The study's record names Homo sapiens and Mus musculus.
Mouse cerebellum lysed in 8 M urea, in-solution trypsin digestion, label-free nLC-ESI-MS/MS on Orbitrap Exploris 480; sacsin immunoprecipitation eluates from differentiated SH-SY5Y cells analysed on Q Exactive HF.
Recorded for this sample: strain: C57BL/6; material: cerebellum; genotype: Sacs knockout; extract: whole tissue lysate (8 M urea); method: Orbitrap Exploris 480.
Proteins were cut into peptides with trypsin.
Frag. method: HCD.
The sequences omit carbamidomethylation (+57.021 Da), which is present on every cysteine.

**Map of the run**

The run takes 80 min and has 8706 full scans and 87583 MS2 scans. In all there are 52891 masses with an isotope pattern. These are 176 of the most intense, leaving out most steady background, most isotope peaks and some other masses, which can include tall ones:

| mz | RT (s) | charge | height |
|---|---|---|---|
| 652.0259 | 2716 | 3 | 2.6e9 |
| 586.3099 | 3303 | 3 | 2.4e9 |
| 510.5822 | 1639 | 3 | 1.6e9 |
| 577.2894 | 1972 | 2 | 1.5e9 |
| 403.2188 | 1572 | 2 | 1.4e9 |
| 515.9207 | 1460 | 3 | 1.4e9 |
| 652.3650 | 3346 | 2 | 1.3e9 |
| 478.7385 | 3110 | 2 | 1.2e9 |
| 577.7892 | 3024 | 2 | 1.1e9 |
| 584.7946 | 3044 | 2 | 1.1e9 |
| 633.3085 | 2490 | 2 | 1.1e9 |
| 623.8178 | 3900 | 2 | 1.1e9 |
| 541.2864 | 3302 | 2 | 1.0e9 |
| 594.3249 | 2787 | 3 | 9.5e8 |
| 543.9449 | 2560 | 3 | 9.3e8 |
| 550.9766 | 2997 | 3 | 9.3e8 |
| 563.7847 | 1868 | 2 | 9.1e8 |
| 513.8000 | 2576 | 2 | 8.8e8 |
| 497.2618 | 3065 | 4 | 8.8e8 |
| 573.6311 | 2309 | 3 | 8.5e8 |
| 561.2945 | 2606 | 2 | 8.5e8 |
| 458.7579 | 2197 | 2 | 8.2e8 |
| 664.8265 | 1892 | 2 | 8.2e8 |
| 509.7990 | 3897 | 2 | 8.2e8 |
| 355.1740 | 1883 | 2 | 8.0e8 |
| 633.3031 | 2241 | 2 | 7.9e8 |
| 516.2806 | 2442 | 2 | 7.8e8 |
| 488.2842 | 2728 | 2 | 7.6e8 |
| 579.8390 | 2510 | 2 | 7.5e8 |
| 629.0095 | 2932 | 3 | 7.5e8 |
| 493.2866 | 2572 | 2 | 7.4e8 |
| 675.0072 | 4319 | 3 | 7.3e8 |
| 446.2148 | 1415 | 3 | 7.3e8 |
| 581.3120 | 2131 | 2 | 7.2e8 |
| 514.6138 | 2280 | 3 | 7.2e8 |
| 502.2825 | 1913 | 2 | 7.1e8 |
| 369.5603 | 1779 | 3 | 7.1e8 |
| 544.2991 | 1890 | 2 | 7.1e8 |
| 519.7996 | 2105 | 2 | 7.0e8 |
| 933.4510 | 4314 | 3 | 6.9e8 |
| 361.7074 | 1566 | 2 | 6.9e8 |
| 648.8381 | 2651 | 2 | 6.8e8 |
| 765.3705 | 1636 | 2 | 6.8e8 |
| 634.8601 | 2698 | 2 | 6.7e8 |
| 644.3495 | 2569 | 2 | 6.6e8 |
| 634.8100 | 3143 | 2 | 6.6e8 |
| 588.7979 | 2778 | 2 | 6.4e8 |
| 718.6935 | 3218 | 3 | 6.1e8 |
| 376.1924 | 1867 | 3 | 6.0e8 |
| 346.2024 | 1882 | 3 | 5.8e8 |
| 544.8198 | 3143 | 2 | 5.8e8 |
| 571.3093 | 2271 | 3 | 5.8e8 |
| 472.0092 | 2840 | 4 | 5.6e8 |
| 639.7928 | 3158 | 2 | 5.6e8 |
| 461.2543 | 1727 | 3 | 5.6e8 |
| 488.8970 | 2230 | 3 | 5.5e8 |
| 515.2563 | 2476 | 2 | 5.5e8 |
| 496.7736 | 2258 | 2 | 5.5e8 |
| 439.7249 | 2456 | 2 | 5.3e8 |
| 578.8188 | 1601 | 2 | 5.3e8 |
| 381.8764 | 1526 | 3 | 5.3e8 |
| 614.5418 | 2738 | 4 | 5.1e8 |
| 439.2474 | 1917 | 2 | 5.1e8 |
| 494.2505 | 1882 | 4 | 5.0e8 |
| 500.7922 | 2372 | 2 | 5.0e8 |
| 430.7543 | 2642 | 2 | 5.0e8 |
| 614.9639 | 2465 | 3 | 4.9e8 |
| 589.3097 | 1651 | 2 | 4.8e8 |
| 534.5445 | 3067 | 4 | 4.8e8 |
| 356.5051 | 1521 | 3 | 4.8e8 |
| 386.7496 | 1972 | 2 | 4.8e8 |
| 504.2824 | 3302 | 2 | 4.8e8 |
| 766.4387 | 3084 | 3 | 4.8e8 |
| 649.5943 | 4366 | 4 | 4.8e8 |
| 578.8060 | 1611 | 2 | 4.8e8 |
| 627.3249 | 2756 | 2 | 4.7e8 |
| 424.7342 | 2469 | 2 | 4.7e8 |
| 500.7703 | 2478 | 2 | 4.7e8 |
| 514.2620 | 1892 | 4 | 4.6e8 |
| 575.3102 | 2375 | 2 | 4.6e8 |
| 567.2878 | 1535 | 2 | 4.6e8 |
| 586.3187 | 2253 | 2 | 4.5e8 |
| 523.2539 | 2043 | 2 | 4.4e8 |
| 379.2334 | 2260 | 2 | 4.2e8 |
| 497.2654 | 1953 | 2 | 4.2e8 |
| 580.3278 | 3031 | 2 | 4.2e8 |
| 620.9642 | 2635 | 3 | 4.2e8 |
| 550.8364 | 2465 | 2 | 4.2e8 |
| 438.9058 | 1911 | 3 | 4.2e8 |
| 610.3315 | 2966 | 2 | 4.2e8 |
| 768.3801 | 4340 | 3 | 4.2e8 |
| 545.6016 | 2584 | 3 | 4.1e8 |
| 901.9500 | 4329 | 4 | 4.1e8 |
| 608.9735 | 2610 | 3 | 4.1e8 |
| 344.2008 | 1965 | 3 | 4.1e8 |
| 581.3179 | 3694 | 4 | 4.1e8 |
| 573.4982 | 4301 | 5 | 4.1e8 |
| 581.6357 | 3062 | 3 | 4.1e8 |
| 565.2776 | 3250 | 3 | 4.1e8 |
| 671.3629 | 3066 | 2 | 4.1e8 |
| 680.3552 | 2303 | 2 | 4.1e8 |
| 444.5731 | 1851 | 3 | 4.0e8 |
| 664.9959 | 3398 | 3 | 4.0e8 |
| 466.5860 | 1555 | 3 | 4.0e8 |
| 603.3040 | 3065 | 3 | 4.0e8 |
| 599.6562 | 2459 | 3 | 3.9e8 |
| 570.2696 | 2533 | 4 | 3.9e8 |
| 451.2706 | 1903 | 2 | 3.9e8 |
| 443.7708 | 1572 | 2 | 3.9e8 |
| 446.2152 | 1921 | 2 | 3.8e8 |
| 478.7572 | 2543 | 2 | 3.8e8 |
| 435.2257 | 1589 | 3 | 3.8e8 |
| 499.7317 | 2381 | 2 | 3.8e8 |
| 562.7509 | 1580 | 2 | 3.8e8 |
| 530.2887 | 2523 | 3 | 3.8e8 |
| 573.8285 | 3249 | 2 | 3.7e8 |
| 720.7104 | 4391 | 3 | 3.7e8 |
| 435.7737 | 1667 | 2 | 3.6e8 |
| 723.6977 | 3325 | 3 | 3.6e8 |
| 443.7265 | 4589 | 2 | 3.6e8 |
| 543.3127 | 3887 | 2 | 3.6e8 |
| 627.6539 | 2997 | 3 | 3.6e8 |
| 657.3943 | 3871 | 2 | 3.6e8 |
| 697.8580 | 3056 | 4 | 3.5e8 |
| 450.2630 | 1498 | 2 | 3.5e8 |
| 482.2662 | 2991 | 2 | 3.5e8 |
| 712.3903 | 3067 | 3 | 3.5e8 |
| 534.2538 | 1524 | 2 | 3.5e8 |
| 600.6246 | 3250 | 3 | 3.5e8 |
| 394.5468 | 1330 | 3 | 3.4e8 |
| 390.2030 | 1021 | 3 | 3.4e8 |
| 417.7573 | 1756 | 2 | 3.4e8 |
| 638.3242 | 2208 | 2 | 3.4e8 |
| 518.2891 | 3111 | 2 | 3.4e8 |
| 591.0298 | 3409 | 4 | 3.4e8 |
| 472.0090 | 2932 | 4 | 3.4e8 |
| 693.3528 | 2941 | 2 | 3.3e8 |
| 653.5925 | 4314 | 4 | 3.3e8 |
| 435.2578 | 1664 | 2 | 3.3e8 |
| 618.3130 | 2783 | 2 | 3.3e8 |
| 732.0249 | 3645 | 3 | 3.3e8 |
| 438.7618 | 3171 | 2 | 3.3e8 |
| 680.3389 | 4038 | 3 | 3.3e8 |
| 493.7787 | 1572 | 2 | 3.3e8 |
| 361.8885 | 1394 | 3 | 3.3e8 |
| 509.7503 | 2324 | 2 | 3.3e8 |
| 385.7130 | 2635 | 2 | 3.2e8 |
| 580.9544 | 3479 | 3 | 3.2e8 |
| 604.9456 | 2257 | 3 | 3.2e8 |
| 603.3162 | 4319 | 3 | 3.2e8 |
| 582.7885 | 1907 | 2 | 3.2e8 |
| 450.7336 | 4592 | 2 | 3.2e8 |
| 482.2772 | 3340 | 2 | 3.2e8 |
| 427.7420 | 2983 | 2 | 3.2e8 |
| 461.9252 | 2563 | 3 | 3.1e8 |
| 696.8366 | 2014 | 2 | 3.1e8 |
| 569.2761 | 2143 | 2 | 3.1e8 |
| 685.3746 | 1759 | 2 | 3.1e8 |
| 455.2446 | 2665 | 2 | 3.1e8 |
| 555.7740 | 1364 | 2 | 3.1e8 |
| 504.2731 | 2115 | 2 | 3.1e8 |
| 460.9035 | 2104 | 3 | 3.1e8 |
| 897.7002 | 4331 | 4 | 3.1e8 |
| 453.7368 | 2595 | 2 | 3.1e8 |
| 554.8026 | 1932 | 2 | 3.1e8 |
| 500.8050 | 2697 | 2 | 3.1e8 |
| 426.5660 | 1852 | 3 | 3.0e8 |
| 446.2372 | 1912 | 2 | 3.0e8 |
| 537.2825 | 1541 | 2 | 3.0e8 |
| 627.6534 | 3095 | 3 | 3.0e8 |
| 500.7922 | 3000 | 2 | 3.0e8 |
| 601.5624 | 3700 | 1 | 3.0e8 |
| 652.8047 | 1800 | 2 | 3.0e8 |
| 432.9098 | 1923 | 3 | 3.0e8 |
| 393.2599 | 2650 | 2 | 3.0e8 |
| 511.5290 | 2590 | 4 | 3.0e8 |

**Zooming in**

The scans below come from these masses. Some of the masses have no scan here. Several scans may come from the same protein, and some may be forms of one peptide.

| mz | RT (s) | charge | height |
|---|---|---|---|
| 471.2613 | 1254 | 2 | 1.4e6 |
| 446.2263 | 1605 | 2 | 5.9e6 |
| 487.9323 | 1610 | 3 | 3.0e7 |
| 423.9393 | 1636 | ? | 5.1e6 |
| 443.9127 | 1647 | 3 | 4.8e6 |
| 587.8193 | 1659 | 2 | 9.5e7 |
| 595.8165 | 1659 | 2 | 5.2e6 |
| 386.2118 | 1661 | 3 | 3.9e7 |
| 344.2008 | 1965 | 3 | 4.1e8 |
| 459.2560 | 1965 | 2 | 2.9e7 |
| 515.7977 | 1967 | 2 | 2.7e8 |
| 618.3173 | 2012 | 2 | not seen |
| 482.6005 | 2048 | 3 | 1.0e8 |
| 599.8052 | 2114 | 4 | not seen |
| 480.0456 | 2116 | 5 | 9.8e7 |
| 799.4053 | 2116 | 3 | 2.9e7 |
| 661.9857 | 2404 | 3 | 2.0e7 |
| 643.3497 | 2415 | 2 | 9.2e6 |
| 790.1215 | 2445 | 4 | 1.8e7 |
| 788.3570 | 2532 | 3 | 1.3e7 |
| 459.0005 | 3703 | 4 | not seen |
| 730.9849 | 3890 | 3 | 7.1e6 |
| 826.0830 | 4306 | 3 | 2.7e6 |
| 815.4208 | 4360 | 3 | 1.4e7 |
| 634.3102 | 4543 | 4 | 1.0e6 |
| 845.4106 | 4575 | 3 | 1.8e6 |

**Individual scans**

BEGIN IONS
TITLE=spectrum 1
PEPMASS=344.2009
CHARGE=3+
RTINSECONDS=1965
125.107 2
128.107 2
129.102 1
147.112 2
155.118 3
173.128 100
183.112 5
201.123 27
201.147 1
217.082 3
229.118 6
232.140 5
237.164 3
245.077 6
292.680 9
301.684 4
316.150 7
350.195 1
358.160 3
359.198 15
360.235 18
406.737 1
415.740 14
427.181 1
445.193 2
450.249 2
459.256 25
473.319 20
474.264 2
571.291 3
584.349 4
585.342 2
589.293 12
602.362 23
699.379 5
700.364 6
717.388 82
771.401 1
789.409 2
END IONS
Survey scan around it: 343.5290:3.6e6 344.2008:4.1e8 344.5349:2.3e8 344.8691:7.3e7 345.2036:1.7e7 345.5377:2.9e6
Best match: LSLDELGRK
Conf.: near certain, 99%
Not ruled out: none close
Source protein: Sodium/potassium-transporting ATPase subunit alpha-2 (Atp1a2, Q6PIE5)
Fragment assignments:
mz,ion
147.112,y1
360.235,y3
473.319,y4
237.164,y4++
602.362,y5
301.684,y5++
717.388,y6
359.198,y6++
415.740,y7++
459.256,y8++
201.123,b2
129.102,y1-H2O
584.349,y5-H2O
292.680,y5-H2O++
699.379,y6-H2O
700.364,y6-NH3
350.195,y6-H2O++
406.737,y7-H2O++
450.249,y8-H2O++
183.112,b2-H2O
173.128,a2
217.082,int. DE-CO
229.118,int. LD
245.077,int. DE
316.150,int. SLD
358.160,int. LDE
445.193,int. SLDE

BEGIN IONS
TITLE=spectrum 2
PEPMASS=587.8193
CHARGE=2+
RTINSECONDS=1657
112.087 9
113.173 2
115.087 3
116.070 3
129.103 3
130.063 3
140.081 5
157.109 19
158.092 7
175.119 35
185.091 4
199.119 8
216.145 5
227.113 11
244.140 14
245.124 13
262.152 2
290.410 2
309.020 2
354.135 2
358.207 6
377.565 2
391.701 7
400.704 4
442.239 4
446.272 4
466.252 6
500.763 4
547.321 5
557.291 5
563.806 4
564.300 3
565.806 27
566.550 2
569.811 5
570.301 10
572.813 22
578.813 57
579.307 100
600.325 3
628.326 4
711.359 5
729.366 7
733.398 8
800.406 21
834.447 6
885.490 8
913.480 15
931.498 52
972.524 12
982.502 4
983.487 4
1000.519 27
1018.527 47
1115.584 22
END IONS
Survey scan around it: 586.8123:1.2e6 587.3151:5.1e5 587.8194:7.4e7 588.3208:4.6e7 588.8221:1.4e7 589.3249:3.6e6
Best match: RSPTWTALSR
Conf.: near certain, 99%
Not ruled out: none close
Source protein: Sodium/potassium-transporting ATPase subunit alpha-2 (Atp1a2, Q6PIE5)
Fragment assignments:
mz,ion
175.119,y1
262.152,y2
446.272,y4
547.321,y5
733.398,y6
834.447,y7
931.498,y8
466.252,y8++
1018.527,y9
244.140,b2
442.239,b4
628.326,b5
729.366,b6
800.406,b7
400.704,b7++
913.480,b8
1000.519,b9
500.763,b9++
157.109,y1-H2O
158.092,y1-NH3
245.124,y2-NH3
358.207,y3-NH3
227.113,b2-NH3
711.359,b6-H2O
391.701,b7-H2O++
982.502,b9-H2O
983.487,b9-NH3
216.145,a2
600.325,a5
885.490,a8
972.524,a9
578.813,p-H2O++
579.307,p-NH3++
185.091,int. SP
112.087,Imm-R-NH3

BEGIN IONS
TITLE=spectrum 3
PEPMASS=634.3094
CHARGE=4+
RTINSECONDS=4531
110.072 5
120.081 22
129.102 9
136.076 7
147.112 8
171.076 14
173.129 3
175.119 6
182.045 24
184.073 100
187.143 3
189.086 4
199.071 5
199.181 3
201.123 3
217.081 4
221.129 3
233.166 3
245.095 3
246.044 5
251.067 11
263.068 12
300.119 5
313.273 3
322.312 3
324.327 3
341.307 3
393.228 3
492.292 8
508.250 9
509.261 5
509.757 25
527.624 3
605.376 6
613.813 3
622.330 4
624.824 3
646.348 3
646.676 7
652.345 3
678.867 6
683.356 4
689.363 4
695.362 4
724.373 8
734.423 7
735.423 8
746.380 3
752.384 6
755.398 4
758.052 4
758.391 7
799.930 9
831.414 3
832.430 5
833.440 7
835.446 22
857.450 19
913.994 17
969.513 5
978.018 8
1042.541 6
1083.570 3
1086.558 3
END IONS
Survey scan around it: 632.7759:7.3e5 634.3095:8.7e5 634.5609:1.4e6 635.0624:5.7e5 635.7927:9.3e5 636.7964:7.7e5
Best match: DM(ox)TSEQLDEILRDHTEIVFAR
Conf.: near certain, 99%
Not ruled out: none close
Source protein: Sodium/potassium-transporting ATPase subunit alpha-2 (Atp1a2, Q6PIE5)
Fragment assignments:
mz,ion
175.119,y1
393.228,y3
492.292,y4
605.376,y5
734.423,y6
622.330,y10++
678.867,y11++
735.423,y12++
799.930,y13++
857.450,y14++
913.994,y15++
978.018,y16++
652.345,y16+++
1042.541,y17++
695.362,y17+++
724.373,y18+++
758.052,y19+++
263.068,b2
613.813,y10-NH3++
969.513,y16-NH3++
199.071,b2-CH4SO
300.119,b3-CH4SO
110.072,Imm-H
120.081,Imm-F
758.391,y19+++ 13C

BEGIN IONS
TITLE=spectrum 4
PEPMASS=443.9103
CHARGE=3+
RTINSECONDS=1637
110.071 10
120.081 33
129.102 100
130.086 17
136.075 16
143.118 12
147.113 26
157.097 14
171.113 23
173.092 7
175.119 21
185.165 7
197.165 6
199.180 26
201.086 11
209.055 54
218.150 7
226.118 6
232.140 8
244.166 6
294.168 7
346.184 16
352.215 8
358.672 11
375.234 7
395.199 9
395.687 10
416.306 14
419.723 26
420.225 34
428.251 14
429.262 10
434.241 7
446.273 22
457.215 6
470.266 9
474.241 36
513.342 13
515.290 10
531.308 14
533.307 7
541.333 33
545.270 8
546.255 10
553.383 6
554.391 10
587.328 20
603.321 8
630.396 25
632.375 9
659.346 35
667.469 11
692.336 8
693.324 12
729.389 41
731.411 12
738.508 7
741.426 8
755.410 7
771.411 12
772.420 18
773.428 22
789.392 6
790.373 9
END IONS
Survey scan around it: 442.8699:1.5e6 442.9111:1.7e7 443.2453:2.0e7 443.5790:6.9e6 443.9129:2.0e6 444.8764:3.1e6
Best match: KVAEIPFNST(-h2o)NK
Conf.: long shot, 25%
Not ruled out: KVAEIPFNS(-h2o)TNK, long shot, 10%
Source protein: Sodium/potassium-transporting ATPase subunit alpha-2 (Atp1a2, Q6PIE5) (or a close relative), if the peptide is right
Fragment assignments, assuming the first:
mz,ion
147.113,y1
545.270,y5
692.336,y6
789.392,y7
395.199,y7++
428.251,b4
541.333,b5
129.102,y1-H2O
130.086,y1-NH3
513.342,a5
120.081,Imm-F

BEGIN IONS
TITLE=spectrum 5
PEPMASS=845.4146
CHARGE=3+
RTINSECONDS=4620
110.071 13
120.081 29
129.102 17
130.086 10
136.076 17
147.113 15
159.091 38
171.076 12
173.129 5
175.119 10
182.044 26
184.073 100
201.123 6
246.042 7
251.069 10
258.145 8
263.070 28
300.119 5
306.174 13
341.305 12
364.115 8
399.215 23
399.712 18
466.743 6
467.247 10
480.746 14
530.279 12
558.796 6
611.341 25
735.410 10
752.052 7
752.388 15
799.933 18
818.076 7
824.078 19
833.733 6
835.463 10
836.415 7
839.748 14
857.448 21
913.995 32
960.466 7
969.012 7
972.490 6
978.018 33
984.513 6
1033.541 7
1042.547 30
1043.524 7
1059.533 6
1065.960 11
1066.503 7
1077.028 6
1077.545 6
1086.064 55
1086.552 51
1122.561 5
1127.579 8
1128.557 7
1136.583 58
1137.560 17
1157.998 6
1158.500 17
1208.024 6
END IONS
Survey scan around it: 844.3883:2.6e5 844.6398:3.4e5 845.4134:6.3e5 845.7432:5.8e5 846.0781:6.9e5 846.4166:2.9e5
The same neutral mass as scan 3, in a different charge state. Recurring here: that scan's b2, y1, y12++, y13++, y14++, y15++, y16++ and y17++.
Best match: DM(ox)TSEQLDEILRDHTEIVFAR
Conf.: very likely, 90%
Not ruled out: none close
Source protein: Sodium/potassium-transporting ATPase subunit alpha-2 (Atp1a2, Q6PIE5)
Fragment assignments:
mz,ion
175.119,y1
835.463,y7
735.410,y12++
799.933,y13++
857.448,y14++
913.995,y15++
978.018,y16++
1042.547,y17++
1086.064,y18++
1136.583,y19++
263.070,b2
364.115,b3
969.012,y16-H2O++
1033.541,y17-H2O++
1077.545,y18-NH3++
1127.579,y19-H2O++
300.119,b3-CH4SO
824.078,p-CH4SO+++
839.748,p-NH3+++
110.071,Imm-H
120.081,Imm-F

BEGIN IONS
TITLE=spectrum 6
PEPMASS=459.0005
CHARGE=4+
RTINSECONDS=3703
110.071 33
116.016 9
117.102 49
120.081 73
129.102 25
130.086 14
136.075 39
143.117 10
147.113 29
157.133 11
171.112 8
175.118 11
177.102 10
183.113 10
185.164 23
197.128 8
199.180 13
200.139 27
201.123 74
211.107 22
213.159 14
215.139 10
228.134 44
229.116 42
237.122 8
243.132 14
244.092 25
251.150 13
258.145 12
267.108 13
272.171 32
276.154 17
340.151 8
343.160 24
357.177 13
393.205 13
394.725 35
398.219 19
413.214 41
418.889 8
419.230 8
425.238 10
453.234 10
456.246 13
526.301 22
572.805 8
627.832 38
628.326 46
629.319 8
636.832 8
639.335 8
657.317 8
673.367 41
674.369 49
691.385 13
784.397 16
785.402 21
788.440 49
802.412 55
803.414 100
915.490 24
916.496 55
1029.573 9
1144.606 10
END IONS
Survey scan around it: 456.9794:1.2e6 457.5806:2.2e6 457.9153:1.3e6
Best match: VLGFCQLNLPSGKFPR
Conf.: very likely, 90%
Not ruled out: none close
Source protein: Sodium/potassium-transporting ATPase subunit alpha-2 (Atp1a2, Q6PIE5)
Fragment assignments:
mz,ion
175.118,y1
272.171,y2
691.385,y6
788.440,y7
394.725,y7++
213.159,b2
185.164,a2
120.081,Imm-F
Probably co-isolated: VQDLLEFLHEK, charge 3, m/z 457.58; its peaks: y1 147.113, b2 228.134, y2 276.154, b3 343.160, y3 413.214, b4 456.246, y4 526.301, y5 673.367, y6 802.412, y7 915.490

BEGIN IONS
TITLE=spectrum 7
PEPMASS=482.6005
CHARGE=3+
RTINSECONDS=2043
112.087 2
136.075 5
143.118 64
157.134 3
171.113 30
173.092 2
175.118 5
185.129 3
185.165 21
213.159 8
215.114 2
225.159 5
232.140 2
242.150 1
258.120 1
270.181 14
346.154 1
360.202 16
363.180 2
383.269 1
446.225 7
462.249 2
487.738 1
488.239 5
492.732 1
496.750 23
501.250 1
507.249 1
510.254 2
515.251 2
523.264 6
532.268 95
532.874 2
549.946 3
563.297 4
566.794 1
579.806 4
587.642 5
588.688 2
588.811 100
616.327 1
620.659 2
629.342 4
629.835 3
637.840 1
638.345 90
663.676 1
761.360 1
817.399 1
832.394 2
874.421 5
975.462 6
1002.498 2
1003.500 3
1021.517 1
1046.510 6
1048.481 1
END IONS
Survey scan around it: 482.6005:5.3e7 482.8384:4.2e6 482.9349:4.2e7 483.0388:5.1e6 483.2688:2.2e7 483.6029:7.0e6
Best match: GIVIATGDRTVMGR
Conf.: near certain, 99%
Not ruled out: none close
Source protein: Sodium/potassium-transporting ATPase subunit alpha-2 (Atp1a2, Q6PIE5)
Fragment assignments:
mz,ion
175.118,y1
232.140,y2
363.180,y3
462.249,y4
563.297,y5
360.202,y6++
446.225,y8++
496.750,y9++
532.268,y10++
588.811,y11++
638.345,y12++
171.113,b2
270.181,b3
383.269,b4
215.114,y2-NH3
346.154,y3-NH3
817.399,y7-NH3
874.421,y8-NH3
975.462,y9-NH3
488.239,y9-NH3++
1046.510,y10-NH3
523.264,y10-H2O++
579.806,y11-H2O++
629.342,y12-H2O++
629.835,y12-NH3++
143.118,a2
157.134,int. IA-CO
173.092,int. AT
185.129,int. IA
185.165,int. IV-CO
213.159,int. IV
112.087,Imm-R-NH3

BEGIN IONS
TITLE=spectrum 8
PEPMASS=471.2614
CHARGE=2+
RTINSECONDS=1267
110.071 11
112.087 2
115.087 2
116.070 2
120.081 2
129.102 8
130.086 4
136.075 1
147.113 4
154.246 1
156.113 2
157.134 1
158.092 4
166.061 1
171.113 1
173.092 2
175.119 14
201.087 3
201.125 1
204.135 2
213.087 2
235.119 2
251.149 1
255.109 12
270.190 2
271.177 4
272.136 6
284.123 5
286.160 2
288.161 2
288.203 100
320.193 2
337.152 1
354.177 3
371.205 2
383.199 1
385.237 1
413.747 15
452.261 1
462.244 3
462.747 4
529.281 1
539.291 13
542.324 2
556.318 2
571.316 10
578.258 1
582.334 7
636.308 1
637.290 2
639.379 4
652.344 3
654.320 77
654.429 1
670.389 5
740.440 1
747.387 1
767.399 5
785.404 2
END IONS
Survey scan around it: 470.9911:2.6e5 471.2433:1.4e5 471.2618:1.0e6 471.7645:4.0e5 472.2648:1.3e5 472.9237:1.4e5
Best match: DRVPADLR
Conf.: toss-up, 50%
Not ruled out: DRVPADIR, toss-up, 50%
Source protein: Sodium/potassium-transporting ATPase subunit alpha-2 (Atp1a2, Q6PIE5) (or a close relative)
Fragment assignments, assuming the first:
mz,ion
175.119,y1
288.203,y2
571.316,y5
286.160,y5++
670.389,y6
413.747,y7++
272.136,b2
371.205,b3
539.291,b5
654.320,b6
767.399,b7
158.092,y1-NH3
270.190,y2-H2O
271.177,y2-NH3
255.109,b2-NH3
354.177,b3-NH3
636.308,b6-H2O
637.290,b6-NH3
462.747,p-NH3++
284.123,int. PAD
112.087,Imm-R-NH3

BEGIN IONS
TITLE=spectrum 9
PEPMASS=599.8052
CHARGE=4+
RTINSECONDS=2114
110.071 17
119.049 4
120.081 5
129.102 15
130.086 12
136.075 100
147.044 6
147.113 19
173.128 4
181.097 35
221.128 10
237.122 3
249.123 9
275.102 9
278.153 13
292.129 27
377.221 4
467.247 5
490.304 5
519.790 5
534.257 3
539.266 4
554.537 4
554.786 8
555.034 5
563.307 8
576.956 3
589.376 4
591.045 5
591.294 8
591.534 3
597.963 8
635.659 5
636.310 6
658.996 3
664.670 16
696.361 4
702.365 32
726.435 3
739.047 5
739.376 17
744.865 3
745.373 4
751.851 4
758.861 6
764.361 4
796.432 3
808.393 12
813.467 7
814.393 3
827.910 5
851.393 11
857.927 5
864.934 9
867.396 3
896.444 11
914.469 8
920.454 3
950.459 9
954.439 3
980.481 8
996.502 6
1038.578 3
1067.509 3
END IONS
Best match: YQLSIHEREDSPQSHVLVMK
Conf.: near certain, 99%
Not ruled out: none close
Source protein: Sodium/potassium-transporting ATPase subunit alpha-2 (Atp1a2, Q6PIE5)
Fragment assignments:
mz,ion
147.113,y1
278.153,y2
377.221,y3
490.304,y4
589.376,y5
726.435,y6
813.467,y7
1038.578,y9
519.790,y9++
563.307,y10++
827.910,y14++
896.444,y15++
597.963,y15+++
635.659,y16+++
996.502,y17++
664.670,y17+++
702.365,y18+++
292.129,b2
129.102,y1-H2O
130.086,y1-NH3
796.432,y7-NH3
275.102,b2-NH3
110.071,Imm-H
136.075,Imm-Y

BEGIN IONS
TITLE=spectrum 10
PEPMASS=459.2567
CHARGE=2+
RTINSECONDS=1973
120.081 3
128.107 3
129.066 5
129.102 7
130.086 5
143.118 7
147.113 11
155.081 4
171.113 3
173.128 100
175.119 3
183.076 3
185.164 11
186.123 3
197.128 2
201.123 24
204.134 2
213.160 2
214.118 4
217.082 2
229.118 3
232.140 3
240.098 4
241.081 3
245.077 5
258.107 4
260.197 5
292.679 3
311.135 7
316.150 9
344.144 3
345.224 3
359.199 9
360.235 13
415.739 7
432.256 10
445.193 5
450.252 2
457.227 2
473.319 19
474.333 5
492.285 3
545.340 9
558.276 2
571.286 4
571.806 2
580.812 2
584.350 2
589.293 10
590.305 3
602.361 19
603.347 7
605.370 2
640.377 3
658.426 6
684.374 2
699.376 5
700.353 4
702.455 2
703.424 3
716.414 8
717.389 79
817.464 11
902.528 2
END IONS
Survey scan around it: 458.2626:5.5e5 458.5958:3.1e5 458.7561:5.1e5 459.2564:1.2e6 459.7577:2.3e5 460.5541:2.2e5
Against scan 1, the neutral mass is about 113.08 Da lighter. The two peak together, so the shorter may have broken off the longer in the ion source. Recurring here: that scan's y1, y3, y4, y5, y6, y6++ and y7++.
Best match: SLDELGRK
Conf.: near certain, 99%
Not ruled out: none close
Source protein: Sodium/potassium-transporting ATPase subunit alpha-2 (Atp1a2, Q6PIE5)
Fragment assignments:
mz,ion
147.113,y1
360.235,y3
473.319,y4
602.361,y5
717.389,y6
359.199,y6++
415.739,y7++
201.123,b2
316.150,b3
445.193,b4
558.276,b5
129.102,y1-H2O
130.086,y1-NH3
584.350,y5-H2O
292.679,y5-H2O++
699.376,y6-H2O
173.128,a2
450.252,p-H2O++
143.118,int. LG-CO
171.113,int. LG
217.082,int. DE-CO
229.118,int. LD
245.077,int. DE

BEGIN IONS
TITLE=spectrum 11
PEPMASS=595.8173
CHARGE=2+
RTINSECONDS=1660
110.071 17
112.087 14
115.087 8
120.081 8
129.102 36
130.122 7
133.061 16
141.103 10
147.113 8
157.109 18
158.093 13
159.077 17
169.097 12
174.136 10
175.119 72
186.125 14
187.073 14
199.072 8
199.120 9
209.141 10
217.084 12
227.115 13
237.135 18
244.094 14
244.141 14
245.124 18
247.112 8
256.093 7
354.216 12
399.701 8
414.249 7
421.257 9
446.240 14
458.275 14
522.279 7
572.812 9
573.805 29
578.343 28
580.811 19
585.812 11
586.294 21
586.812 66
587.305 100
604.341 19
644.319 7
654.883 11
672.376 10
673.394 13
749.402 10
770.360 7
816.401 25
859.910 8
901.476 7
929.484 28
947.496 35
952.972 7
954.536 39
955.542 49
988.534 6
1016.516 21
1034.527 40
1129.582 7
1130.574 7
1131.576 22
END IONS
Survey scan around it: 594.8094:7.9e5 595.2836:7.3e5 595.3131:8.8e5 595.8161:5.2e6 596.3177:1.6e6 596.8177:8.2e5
Against scan 2, the neutral mass is about 16.00 Da heavier. The peaks in common include that scan's b2 and y1. Shifted by that mass: scan 2's b5 to 644.319, b7 to 816.401, b8 to 929.484, b9 to 1016.516, y6 to 749.402.
Best match: RSPTW(ox)TALSR
Conf.: likely, 70%
Not ruled out: none close
Source protein: Sodium/potassium-transporting ATPase subunit alpha-2 (Atp1a2, Q6PIE5), if the peptide is right
Fragment assignments:
mz,ion
175.119,y1
749.402,y6
947.496,y8
1034.527,y9
244.141,b2
644.319,b5
816.401,b7
929.484,b8
1016.516,b9
157.109,y1-H2O
158.093,y1-NH3
245.124,y2-NH3
227.115,b2-NH3
399.701,b7-H2O++
586.812,p-H2O++
587.305,p-NH3++
112.087,Imm-R-NH3

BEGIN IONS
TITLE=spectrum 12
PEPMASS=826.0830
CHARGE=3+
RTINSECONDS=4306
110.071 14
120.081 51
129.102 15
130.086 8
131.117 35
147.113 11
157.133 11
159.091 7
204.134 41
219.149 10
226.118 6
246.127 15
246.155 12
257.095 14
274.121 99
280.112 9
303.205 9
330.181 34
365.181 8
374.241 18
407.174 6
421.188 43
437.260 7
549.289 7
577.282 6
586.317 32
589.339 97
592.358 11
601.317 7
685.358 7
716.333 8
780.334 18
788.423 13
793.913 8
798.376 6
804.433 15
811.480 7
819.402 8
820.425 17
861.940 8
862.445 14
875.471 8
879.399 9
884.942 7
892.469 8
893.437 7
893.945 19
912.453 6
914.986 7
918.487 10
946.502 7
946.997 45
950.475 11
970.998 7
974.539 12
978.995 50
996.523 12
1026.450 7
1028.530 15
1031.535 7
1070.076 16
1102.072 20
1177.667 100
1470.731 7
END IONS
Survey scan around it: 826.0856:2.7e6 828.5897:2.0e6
Best match: LCFVGLM(ox)SM(ox)IDPPRAAVPDAVGK
Conf.: near certain, 99%
Not ruled out: none close
Source protein: Sodium/potassium-transporting ATPase subunit alpha-2 (Atp1a2, Q6PIE5) (or a close relative)
Fragment assignments:
mz,ion
147.113,y1
204.134,y2
303.205,y3
374.241,y4
586.317,y6
1177.667,y12
589.339,y12++
820.425,y16++
893.945,y17++
950.475,y18++
978.995,y19++
1028.530,y20++
1102.072,y21++
274.121,b2
421.188,b3
577.282,b5
129.102,y1-H2O
130.086,y1-NH3
788.423,y16-CH4SO++
861.940,y17-CH4SO++
884.942,y17-H2O++
918.487,y18-CH4SO++
946.997,y19-CH4SO++
246.127,a2
407.174,int. CFV
592.358,int. PPRAAV
120.081,Imm-F
862.445,y17-CH4SO++ 13C

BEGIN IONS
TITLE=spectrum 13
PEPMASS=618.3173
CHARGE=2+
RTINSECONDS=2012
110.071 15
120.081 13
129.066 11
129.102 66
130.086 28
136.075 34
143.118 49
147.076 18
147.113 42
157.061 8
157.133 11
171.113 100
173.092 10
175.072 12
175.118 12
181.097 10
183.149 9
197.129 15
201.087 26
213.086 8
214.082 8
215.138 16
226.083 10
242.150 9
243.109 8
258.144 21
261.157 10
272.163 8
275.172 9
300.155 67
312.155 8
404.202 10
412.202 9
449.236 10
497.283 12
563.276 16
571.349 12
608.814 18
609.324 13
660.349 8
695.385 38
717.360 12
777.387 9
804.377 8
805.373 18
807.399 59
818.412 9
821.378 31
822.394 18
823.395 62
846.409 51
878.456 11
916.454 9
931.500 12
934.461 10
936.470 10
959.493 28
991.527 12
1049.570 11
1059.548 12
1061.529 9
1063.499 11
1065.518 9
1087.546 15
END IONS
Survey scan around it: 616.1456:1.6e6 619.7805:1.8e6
Best match: VAEIP(ox)FNSTNK
Conf.: likely, 70%
Not ruled out: none close
Source protein: Sodium/potassium-transporting ATPase subunit alpha-2 (Atp1a2, Q6PIE5) (or a close relative), if the peptide is right
Fragment assignments:
mz,ion
147.113,y1
261.157,y2
449.236,y4
563.276,y5
823.395,y7
412.202,y7++
936.470,y8
1065.518,y9
171.113,b2
300.155,b3
129.102,y1-H2O
130.086,y1-NH3
805.373,y7-H2O
143.118,a2
272.163,a3
120.081,Imm-F

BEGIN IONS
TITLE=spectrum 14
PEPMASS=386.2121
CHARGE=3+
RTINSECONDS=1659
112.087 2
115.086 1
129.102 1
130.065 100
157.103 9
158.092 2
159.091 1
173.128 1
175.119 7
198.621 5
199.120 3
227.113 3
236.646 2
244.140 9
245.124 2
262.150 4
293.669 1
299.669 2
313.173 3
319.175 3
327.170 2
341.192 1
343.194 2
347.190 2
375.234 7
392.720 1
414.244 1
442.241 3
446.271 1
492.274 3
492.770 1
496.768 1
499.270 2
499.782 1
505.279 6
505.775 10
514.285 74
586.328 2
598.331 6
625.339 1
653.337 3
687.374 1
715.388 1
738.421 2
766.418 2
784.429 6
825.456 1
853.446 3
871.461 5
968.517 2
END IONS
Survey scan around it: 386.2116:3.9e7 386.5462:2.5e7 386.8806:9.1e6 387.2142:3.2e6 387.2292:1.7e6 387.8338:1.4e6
Best match: RSPTWT(-h2o)ALSR
Conf.: toss-up, 40%
Not ruled out: none close
Source protein: Sodium/potassium-transporting ATPase subunit alpha-2 (Atp1a2, Q6PIE5), if the peptide is right
Fragment assignments:
mz,ion
175.119,y1
262.150,y2
375.234,y3
446.271,y4
715.388,y6
244.140,b2
341.192,b3
442.241,b4
158.092,y1-NH3
245.124,y2-NH3
227.113,b2-NH3
414.244,a4
112.087,Imm-R-NH3
159.091,Imm-W

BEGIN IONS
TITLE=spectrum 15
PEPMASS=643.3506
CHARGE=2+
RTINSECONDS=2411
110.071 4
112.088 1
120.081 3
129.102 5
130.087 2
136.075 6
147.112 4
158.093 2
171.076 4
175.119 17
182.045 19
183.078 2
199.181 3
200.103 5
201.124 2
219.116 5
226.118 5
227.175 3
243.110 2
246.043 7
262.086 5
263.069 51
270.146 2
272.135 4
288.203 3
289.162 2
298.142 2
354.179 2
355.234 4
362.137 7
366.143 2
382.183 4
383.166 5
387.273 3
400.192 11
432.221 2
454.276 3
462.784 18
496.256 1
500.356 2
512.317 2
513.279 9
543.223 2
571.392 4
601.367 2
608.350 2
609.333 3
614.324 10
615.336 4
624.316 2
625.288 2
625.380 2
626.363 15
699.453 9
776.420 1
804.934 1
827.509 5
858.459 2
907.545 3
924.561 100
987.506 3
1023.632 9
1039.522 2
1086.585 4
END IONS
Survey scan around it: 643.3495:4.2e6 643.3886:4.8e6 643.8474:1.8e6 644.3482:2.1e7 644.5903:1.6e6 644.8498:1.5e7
Best match: N(deam)M(ox)VPQQALVIR
Conf.: near certain, 99%
Not ruled out: none close
Source protein: Sodium/potassium-transporting ATPase subunit alpha-2 (Atp1a2, Q6PIE5) (or a close relative)
Fragment assignments:
mz,ion
175.119,y1
288.203,y2
387.273,y3
500.356,y4
571.392,y5
699.453,y6
827.509,y7
924.561,y8
462.784,y8++
1023.632,y9
512.317,y9++
263.069,b2
362.137,b3
158.093,y1-NH3
454.276,y8-NH3++
246.043,b2-NH3
298.142,b3-CH4SO
200.103,int. QA
226.118,int. PQ
354.179,int. PQQ
112.088,Imm-R-NH3

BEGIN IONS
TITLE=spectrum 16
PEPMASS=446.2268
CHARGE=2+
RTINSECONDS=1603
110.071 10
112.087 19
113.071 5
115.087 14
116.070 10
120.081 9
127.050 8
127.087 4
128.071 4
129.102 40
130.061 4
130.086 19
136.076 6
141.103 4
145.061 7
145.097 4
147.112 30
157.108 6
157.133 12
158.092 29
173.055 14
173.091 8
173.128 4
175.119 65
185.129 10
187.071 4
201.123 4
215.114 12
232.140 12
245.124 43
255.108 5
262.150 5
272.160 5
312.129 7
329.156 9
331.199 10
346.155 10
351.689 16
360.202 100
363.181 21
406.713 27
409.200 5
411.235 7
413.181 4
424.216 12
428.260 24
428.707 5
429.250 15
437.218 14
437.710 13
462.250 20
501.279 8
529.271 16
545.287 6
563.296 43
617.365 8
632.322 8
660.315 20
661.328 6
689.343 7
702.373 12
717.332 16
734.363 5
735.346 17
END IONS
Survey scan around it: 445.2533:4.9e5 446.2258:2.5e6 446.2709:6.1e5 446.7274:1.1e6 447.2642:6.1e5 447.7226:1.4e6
Compared with scan 7, the neutral mass is about 554.34 Da lighter. Recurring here: that scan's y1, y2, y3, y4, y5 and y6++.
Best match: GDRTVMGR
Conf.: near certain, 99%
Not ruled out: none close
Source protein: Sodium/potassium-transporting ATPase subunit alpha-2 (Atp1a2, Q6PIE5) (or a close relative)
Fragment assignments:
mz,ion
175.119,y1
232.140,y2
363.181,y3
462.250,y4
563.296,y5
360.202,y6++
173.055,b2
329.156,b3
529.271,b5
660.315,b6
717.332,b7
157.108,y1-H2O
158.092,y1-NH3
215.114,y2-NH3
346.155,y3-NH3
545.287,y5-H2O
702.373,y6-NH3
351.689,y6-NH3++
409.200,y7-NH3++
312.129,b3-NH3
413.181,b4-NH3
145.061,a2
501.279,a5
632.322,a6
689.343,a7
437.218,p-H2O++
437.710,p-NH3++
173.128,int. TV-CO
201.123,int. TV
112.087,Imm-R-NH3

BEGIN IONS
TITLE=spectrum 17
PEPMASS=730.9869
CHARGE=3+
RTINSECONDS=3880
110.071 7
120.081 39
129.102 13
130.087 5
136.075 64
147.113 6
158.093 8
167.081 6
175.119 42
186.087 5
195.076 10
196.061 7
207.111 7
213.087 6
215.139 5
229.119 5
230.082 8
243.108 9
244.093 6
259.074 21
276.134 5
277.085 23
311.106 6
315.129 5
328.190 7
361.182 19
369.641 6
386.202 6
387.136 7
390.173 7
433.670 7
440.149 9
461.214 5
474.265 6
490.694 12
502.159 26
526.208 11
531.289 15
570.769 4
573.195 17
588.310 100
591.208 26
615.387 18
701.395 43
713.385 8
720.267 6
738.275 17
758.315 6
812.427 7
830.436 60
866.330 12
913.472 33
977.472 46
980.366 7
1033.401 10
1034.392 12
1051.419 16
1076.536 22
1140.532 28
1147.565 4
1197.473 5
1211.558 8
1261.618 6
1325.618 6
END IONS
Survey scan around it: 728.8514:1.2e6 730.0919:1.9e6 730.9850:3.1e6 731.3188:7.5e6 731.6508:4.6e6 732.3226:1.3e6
Best match: EM(ox)QDAFQNAYM(ox)ELGGLGER
Conf.: near certain, 99%
Not ruled out: none close
Source protein: Sodium/potassium-transporting ATPase subunit alpha-2 (Atp1a2, Q6PIE5)
Fragment assignments:
mz,ion
175.119,y1
361.182,y3
474.265,y4
531.289,y5
588.310,y6
701.395,y7
830.436,y8
977.472,y9
1140.532,y10
570.769,y10++
1211.558,y11
1325.618,y12
277.085,b2
591.208,b5
738.275,b6
866.330,b7
980.366,b8
1051.419,b9
158.093,y1-NH3
812.427,y8-H2O
913.472,y9-CH4SO
1076.536,y10-CH4SO
1261.618,y12-CH4SO
213.087,b2-CH4SO
259.074,b2-H2O
387.136,b3-H2O
502.159,b4-H2O
573.195,b5-H2O
720.267,b6-H2O
1033.401,b9-H2O
1034.392,b9-NH3
186.087,int. NA
243.108,int. QN
244.093,int. QD
276.134,int. FQ
311.106,int. YM(ox)
315.129,int. QDA
440.149,int. YM(ox)E
461.214,int. AFQN
120.081,Imm-F
136.075,Imm-Y

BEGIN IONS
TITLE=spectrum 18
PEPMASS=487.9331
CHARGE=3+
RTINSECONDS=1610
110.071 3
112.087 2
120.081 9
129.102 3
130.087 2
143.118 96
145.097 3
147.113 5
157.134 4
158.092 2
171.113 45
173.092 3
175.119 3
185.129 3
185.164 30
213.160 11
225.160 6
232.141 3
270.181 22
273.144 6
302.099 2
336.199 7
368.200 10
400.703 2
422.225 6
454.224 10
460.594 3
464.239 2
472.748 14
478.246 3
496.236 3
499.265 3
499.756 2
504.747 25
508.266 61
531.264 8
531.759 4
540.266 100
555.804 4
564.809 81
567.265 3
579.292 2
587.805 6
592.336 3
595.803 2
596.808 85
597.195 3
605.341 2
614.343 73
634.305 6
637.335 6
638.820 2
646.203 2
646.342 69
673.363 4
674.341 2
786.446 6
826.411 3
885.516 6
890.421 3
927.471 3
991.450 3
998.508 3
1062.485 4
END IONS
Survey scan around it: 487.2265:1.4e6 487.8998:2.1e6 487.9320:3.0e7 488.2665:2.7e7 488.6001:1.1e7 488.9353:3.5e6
Compared with scan 7, this peptide measures about 16.00 Da heavier. Recurring here: scan 7's b2, b3, y1 and y2. Moved by the same mass, divided by the ion's charge: scan 7's y4 to 478.246, y5 to 579.292, y6++ to 368.200, y8++ to 454.224, y9++ to 504.747.
Best match: GIVIATGDRTVM(ox)GR
Conf.: near certain, 99%
Not ruled out: none close
Source protein: Sodium/potassium-transporting ATPase subunit alpha-2 (Atp1a2, Q6PIE5)
Fragment assignments:
mz,ion
175.119,y1
232.141,y2
478.246,y4
579.292,y5
368.200,y6++
454.224,y8++
504.747,y9++
540.266,y10++
596.808,y11++
646.342,y12++
171.113,b2
270.181,b3
158.092,y1-NH3
336.199,y6-CH4SO++
890.421,y8-NH3
422.225,y8-CH4SO++
472.748,y9-CH4SO++
496.236,y9-NH3++
508.266,y10-CH4SO++
531.264,y10-H2O++
564.809,y11-CH4SO++
587.805,y11-H2O++
614.343,y12-CH4SO++
637.335,y12-H2O++
143.118,a2
145.097,int. AT-CO
157.134,int. IA-CO
173.092,int. AT
185.129,int. IA
185.164,int. IV-CO
213.160,int. IV
112.087,Imm-R-NH3

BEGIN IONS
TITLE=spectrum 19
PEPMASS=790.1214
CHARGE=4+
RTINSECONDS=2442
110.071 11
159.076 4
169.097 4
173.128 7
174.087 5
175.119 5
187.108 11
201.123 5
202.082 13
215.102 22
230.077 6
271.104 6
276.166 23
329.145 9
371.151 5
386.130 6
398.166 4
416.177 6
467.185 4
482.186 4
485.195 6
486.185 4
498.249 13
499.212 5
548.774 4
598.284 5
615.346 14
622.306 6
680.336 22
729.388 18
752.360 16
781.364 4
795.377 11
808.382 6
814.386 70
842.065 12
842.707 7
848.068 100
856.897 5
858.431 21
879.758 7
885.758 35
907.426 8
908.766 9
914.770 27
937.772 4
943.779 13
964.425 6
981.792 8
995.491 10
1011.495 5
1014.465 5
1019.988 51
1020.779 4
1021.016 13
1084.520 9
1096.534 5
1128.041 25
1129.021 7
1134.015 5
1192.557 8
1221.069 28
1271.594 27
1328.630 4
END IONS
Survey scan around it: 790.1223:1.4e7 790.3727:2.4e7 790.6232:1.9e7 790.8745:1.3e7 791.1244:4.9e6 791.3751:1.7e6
Best match: VDNSSLTGESEPQTRSPEFTHENPLETR
Conf.: near certain, 99%
Not ruled out: none close
Source protein: Sodium/potassium-transporting ATPase subunit alpha-2 (Atp1a2, Q6PIE5)
Fragment assignments:
mz,ion
175.119,y1
276.166,y2
615.346,y5
729.388,y6
858.431,y7
995.491,y8
498.249,y8++
1096.534,y9
548.774,y9++
622.306,y10++
680.336,y17+++
1084.520,y18++
1128.041,y19++
752.360,y19+++
1192.557,y20++
795.377,y20+++
1221.069,y21++
814.386,y21+++
1271.594,y22++
848.068,y22+++
885.758,y23+++
914.770,y24+++
943.779,y25+++
981.792,y26+++
215.102,b2
329.145,b3
416.177,b4
1011.495,y17-NH3++
398.166,b4-H2O
485.195,b5-H2O
486.185,b5-NH3
598.284,b6-H2O
187.108,a2
159.076,int. TG
173.128,int. SL-CO
174.087,int. NS-CO
201.123,int. SL
202.082,int. NS
230.077,int. DN
110.071,Imm-H

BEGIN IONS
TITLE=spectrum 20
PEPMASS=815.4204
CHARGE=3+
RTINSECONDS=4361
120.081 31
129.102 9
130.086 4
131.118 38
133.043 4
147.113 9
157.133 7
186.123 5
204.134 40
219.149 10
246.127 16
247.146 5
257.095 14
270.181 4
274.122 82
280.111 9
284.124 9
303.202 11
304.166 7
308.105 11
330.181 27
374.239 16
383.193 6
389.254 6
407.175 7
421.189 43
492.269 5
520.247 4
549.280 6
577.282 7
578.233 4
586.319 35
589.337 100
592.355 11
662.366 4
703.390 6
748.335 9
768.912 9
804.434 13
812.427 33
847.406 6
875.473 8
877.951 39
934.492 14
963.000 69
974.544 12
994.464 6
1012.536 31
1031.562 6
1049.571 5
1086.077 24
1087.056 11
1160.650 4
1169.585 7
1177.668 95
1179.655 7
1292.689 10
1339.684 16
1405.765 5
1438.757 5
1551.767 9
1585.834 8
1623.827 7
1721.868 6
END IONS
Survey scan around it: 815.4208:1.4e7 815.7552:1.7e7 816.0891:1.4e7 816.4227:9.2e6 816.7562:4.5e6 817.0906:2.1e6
Compared with scan 12, this peptide measures about 31.99 Da lighter. Shared peaks include scan 12's b5, y1, y2, y3, y4, y6, y12 and y12++. Moved by the same mass, divided by the ion's charge: scan 12's y17++ to 877.951, y18++ to 934.492, y19++ to 963.000, y20++ to 1012.536, y21++ to 1086.077.
Best match: LCFVGLMSMIDPPRAAVPDAVGK
Conf.: near certain, 99%
Not ruled out: none close
Source protein: Sodium/potassium-transporting ATPase subunit alpha-2 (Atp1a2, Q6PIE5) (or a close relative)
Fragment assignments:
mz,ion
147.113,y1
204.134,y2
303.202,y3
374.239,y4
586.319,y6
1177.668,y12
589.337,y12++
1292.689,y13
1405.765,y14
703.390,y14++
768.912,y15++
812.427,y16++
877.951,y17++
934.492,y18++
963.000,y19++
1012.536,y20++
1086.077,y21++
274.122,b2
421.189,b3
577.282,b5
129.102,y1-H2O
130.086,y1-NH3
186.123,y2-H2O
1160.650,y12-NH3
246.127,a2
270.181,int. VGL
280.111,int. CF-CO
284.124,int. PDA
304.166,int. FVG
308.105,int. CF
383.193,int. AVPD
407.175,int. CFV
592.355,int. PPRAAV
120.081,Imm-F
133.043,Imm-C(cam)

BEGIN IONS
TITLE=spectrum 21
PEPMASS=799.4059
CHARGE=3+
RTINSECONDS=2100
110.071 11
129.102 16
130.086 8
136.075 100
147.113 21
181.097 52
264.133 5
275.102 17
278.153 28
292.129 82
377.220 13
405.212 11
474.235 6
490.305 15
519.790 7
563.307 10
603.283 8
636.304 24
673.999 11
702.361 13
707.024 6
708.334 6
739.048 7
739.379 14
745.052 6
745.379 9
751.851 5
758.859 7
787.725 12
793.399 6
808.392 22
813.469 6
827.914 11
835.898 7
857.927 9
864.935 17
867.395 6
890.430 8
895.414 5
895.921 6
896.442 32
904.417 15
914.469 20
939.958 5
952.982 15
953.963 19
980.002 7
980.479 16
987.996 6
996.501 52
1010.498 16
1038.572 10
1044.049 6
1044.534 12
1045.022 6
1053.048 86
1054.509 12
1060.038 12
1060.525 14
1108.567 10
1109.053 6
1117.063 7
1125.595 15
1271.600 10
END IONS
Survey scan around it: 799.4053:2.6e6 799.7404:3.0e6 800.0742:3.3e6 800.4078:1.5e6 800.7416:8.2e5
Same neutral mass as scan 9, in a different charge state and at about the same time. The peaks in common include scan 9's y7, y9, y9++, y10++, y14++, y15++, y17++ and y18+++.
Best match: YQLSIHEREDSPQSHVLVMK
Conf.: near certain, 99%
Not ruled out: none close
Source protein: Sodium/potassium-transporting ATPase subunit alpha-2 (Atp1a2, Q6PIE5)
Fragment assignments:
mz,ion
147.113,y1
278.153,y2
377.220,y3
490.305,y4
813.469,y7
1038.572,y9
519.790,y9++
563.307,y10++
827.914,y14++
896.442,y15++
952.982,y16++
996.501,y17++
1053.048,y18++
702.361,y18+++
1117.063,y19++
745.052,y19+++
292.129,b2
405.212,b3
1271.600,b10
636.304,b10++
835.898,b14++
904.417,b15++
953.963,b16++
1010.498,b17++
1060.038,b18++
129.102,y1-H2O
130.086,y1-NH3
987.996,y17-NH3++
1044.049,y18-H2O++
1044.534,y18-NH3++
275.102,b2-NH3
474.235,b4-H2O
895.414,b15-H2O++
264.133,a2
793.399,p-H2O+++
110.071,Imm-H
136.075,Imm-Y
895.921,b15-H2O++ 13C

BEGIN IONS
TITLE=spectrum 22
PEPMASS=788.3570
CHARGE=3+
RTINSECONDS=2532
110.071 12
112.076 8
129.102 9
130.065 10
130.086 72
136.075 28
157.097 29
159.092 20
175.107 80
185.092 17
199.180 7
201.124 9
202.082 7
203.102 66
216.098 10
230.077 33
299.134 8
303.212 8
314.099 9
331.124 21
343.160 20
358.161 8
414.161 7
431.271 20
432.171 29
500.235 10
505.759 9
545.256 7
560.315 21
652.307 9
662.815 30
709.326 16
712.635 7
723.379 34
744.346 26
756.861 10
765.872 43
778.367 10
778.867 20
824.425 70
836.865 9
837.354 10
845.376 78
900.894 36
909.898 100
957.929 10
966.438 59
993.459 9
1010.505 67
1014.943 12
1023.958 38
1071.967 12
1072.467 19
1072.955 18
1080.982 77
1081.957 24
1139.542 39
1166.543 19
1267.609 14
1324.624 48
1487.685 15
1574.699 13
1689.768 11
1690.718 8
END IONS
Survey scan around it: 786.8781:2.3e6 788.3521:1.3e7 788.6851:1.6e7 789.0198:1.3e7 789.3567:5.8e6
Best match: TTNDLEDSYGQEWTYEQRK
Conf.: very likely, 90%
Not ruled out: none close
Source protein: Sodium/potassium-transporting ATPase subunit alpha-2 (Atp1a2, Q6PIE5)
Fragment assignments:
mz,ion
303.212,y2
431.271,y3
560.315,y4
723.379,y5
824.425,y6
1010.505,y7
505.759,y7++
1139.542,y8
1267.609,y9
1324.624,y10
662.815,y10++
1487.685,y11
744.346,y11++
1574.699,y12
1689.768,y13
845.376,y13++
909.898,y14++
966.438,y15++
1023.958,y16++
1080.982,y17++
203.102,b2
432.171,b4
545.256,b5
129.102,y1-H2O
130.086,y1-NH3
778.867,y12-H2O++
836.865,y13-NH3++
900.894,y14-H2O++
957.929,y15-NH3++
1014.943,y16-H2O++
1071.967,y17-H2O++
1072.467,y17-NH3++
185.092,b2-H2O
299.134,b3-H2O
414.161,b4-H2O
175.107,a2
202.082,int. ND-CO
216.098,int. TN
230.077,int. ND
331.124,int. TND
343.160,int. NDL
358.161,int. DLE
136.075,Imm-Y
159.092,Imm-W

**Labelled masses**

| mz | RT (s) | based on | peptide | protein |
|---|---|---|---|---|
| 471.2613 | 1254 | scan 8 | DRVPADLR (I or L uncertain) | Atp1a2 (or a close relative) |
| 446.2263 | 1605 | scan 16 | GDRTVMGR | Atp1a2 (or a close relative) |
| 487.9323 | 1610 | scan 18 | GIVIATGDRTVM(ox)GR | Atp1a2 |
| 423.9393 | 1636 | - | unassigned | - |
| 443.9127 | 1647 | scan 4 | KVAEIPFNST(-h2o)NK (only a guess) | Atp1a2 (or a close relative), if the peptide is right |
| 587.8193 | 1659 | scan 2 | RSPTWTALSR | Atp1a2 |
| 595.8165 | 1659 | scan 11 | RSPTW(ox)TALSR (uncertain) | Atp1a2, if the peptide is right |
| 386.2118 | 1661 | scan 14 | RSPTWT(-h2o)ALSR (only a guess) | Atp1a2, if the peptide is right |
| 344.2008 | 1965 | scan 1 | LSLDELGRK | Atp1a2 |
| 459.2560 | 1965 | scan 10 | SLDELGRK | Atp1a2 |
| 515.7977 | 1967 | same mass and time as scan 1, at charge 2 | LSLDELGRK | Atp1a2 |
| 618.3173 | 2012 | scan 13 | VAEIP(ox)FNSTNK (uncertain) | Atp1a2 (or a close relative), if the peptide is right |
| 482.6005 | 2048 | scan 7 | GIVIATGDRTVMGR | Atp1a2 |
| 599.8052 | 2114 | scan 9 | YQLSIHEREDSPQSHVLVMK | Atp1a2 |
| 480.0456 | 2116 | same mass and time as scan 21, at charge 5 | YQLSIHEREDSPQSHVLVMK | Atp1a2 |
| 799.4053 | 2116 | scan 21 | YQLSIHEREDSPQSHVLVMK | Atp1a2 |
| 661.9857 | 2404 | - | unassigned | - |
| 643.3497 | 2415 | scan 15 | N(deam)M(ox)VPQQALVIR | Atp1a2 (or a close relative) |
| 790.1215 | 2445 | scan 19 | VDNSSLTGESEPQTRSPEFTHENPLETR | Atp1a2 |
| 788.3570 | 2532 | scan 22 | TTNDLEDSYGQEWTYEQRK | Atp1a2 |
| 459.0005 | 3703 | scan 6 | VLGFCQLNLPSGKFPR | Atp1a2 |
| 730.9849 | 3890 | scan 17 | EM(ox)QDAFQNAYM(ox)ELGGLGER | Atp1a2 |
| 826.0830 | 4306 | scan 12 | LCFVGLM(ox)SM(ox)IDPPRAAVPDAVGK | Atp1a2 (or a close relative) |
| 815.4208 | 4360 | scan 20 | LCFVGLMSMIDPPRAAVPDAVGK | Atp1a2 (or a close relative) |
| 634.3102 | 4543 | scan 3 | DM(ox)TSEQLDEILRDHTEIVFAR | Atp1a2 |
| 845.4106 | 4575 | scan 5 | DM(ox)TSEQLDEILRDHTEIVFAR | Atp1a2 |

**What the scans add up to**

- Scans 1, 2, 3, 5, 6, 7, 8, 9, 10, 12, 15, 16, 17, 18, 19, 20, 21 and 22: 14 peptides of Sodium/potassium-transporting ATPase subunit alpha-2 (Atp1a2, Q6PIE5). These scans cover residues 44-52, 161-171, 195-202, 211-238, 254-267, 412-421, 486-505, 530-564, 580-602, 669-689 and 891-909 of its 1020 residues. 4 of the peptides could also come from a close relative. Scans 4, 11, 13 and 14 may belong here too.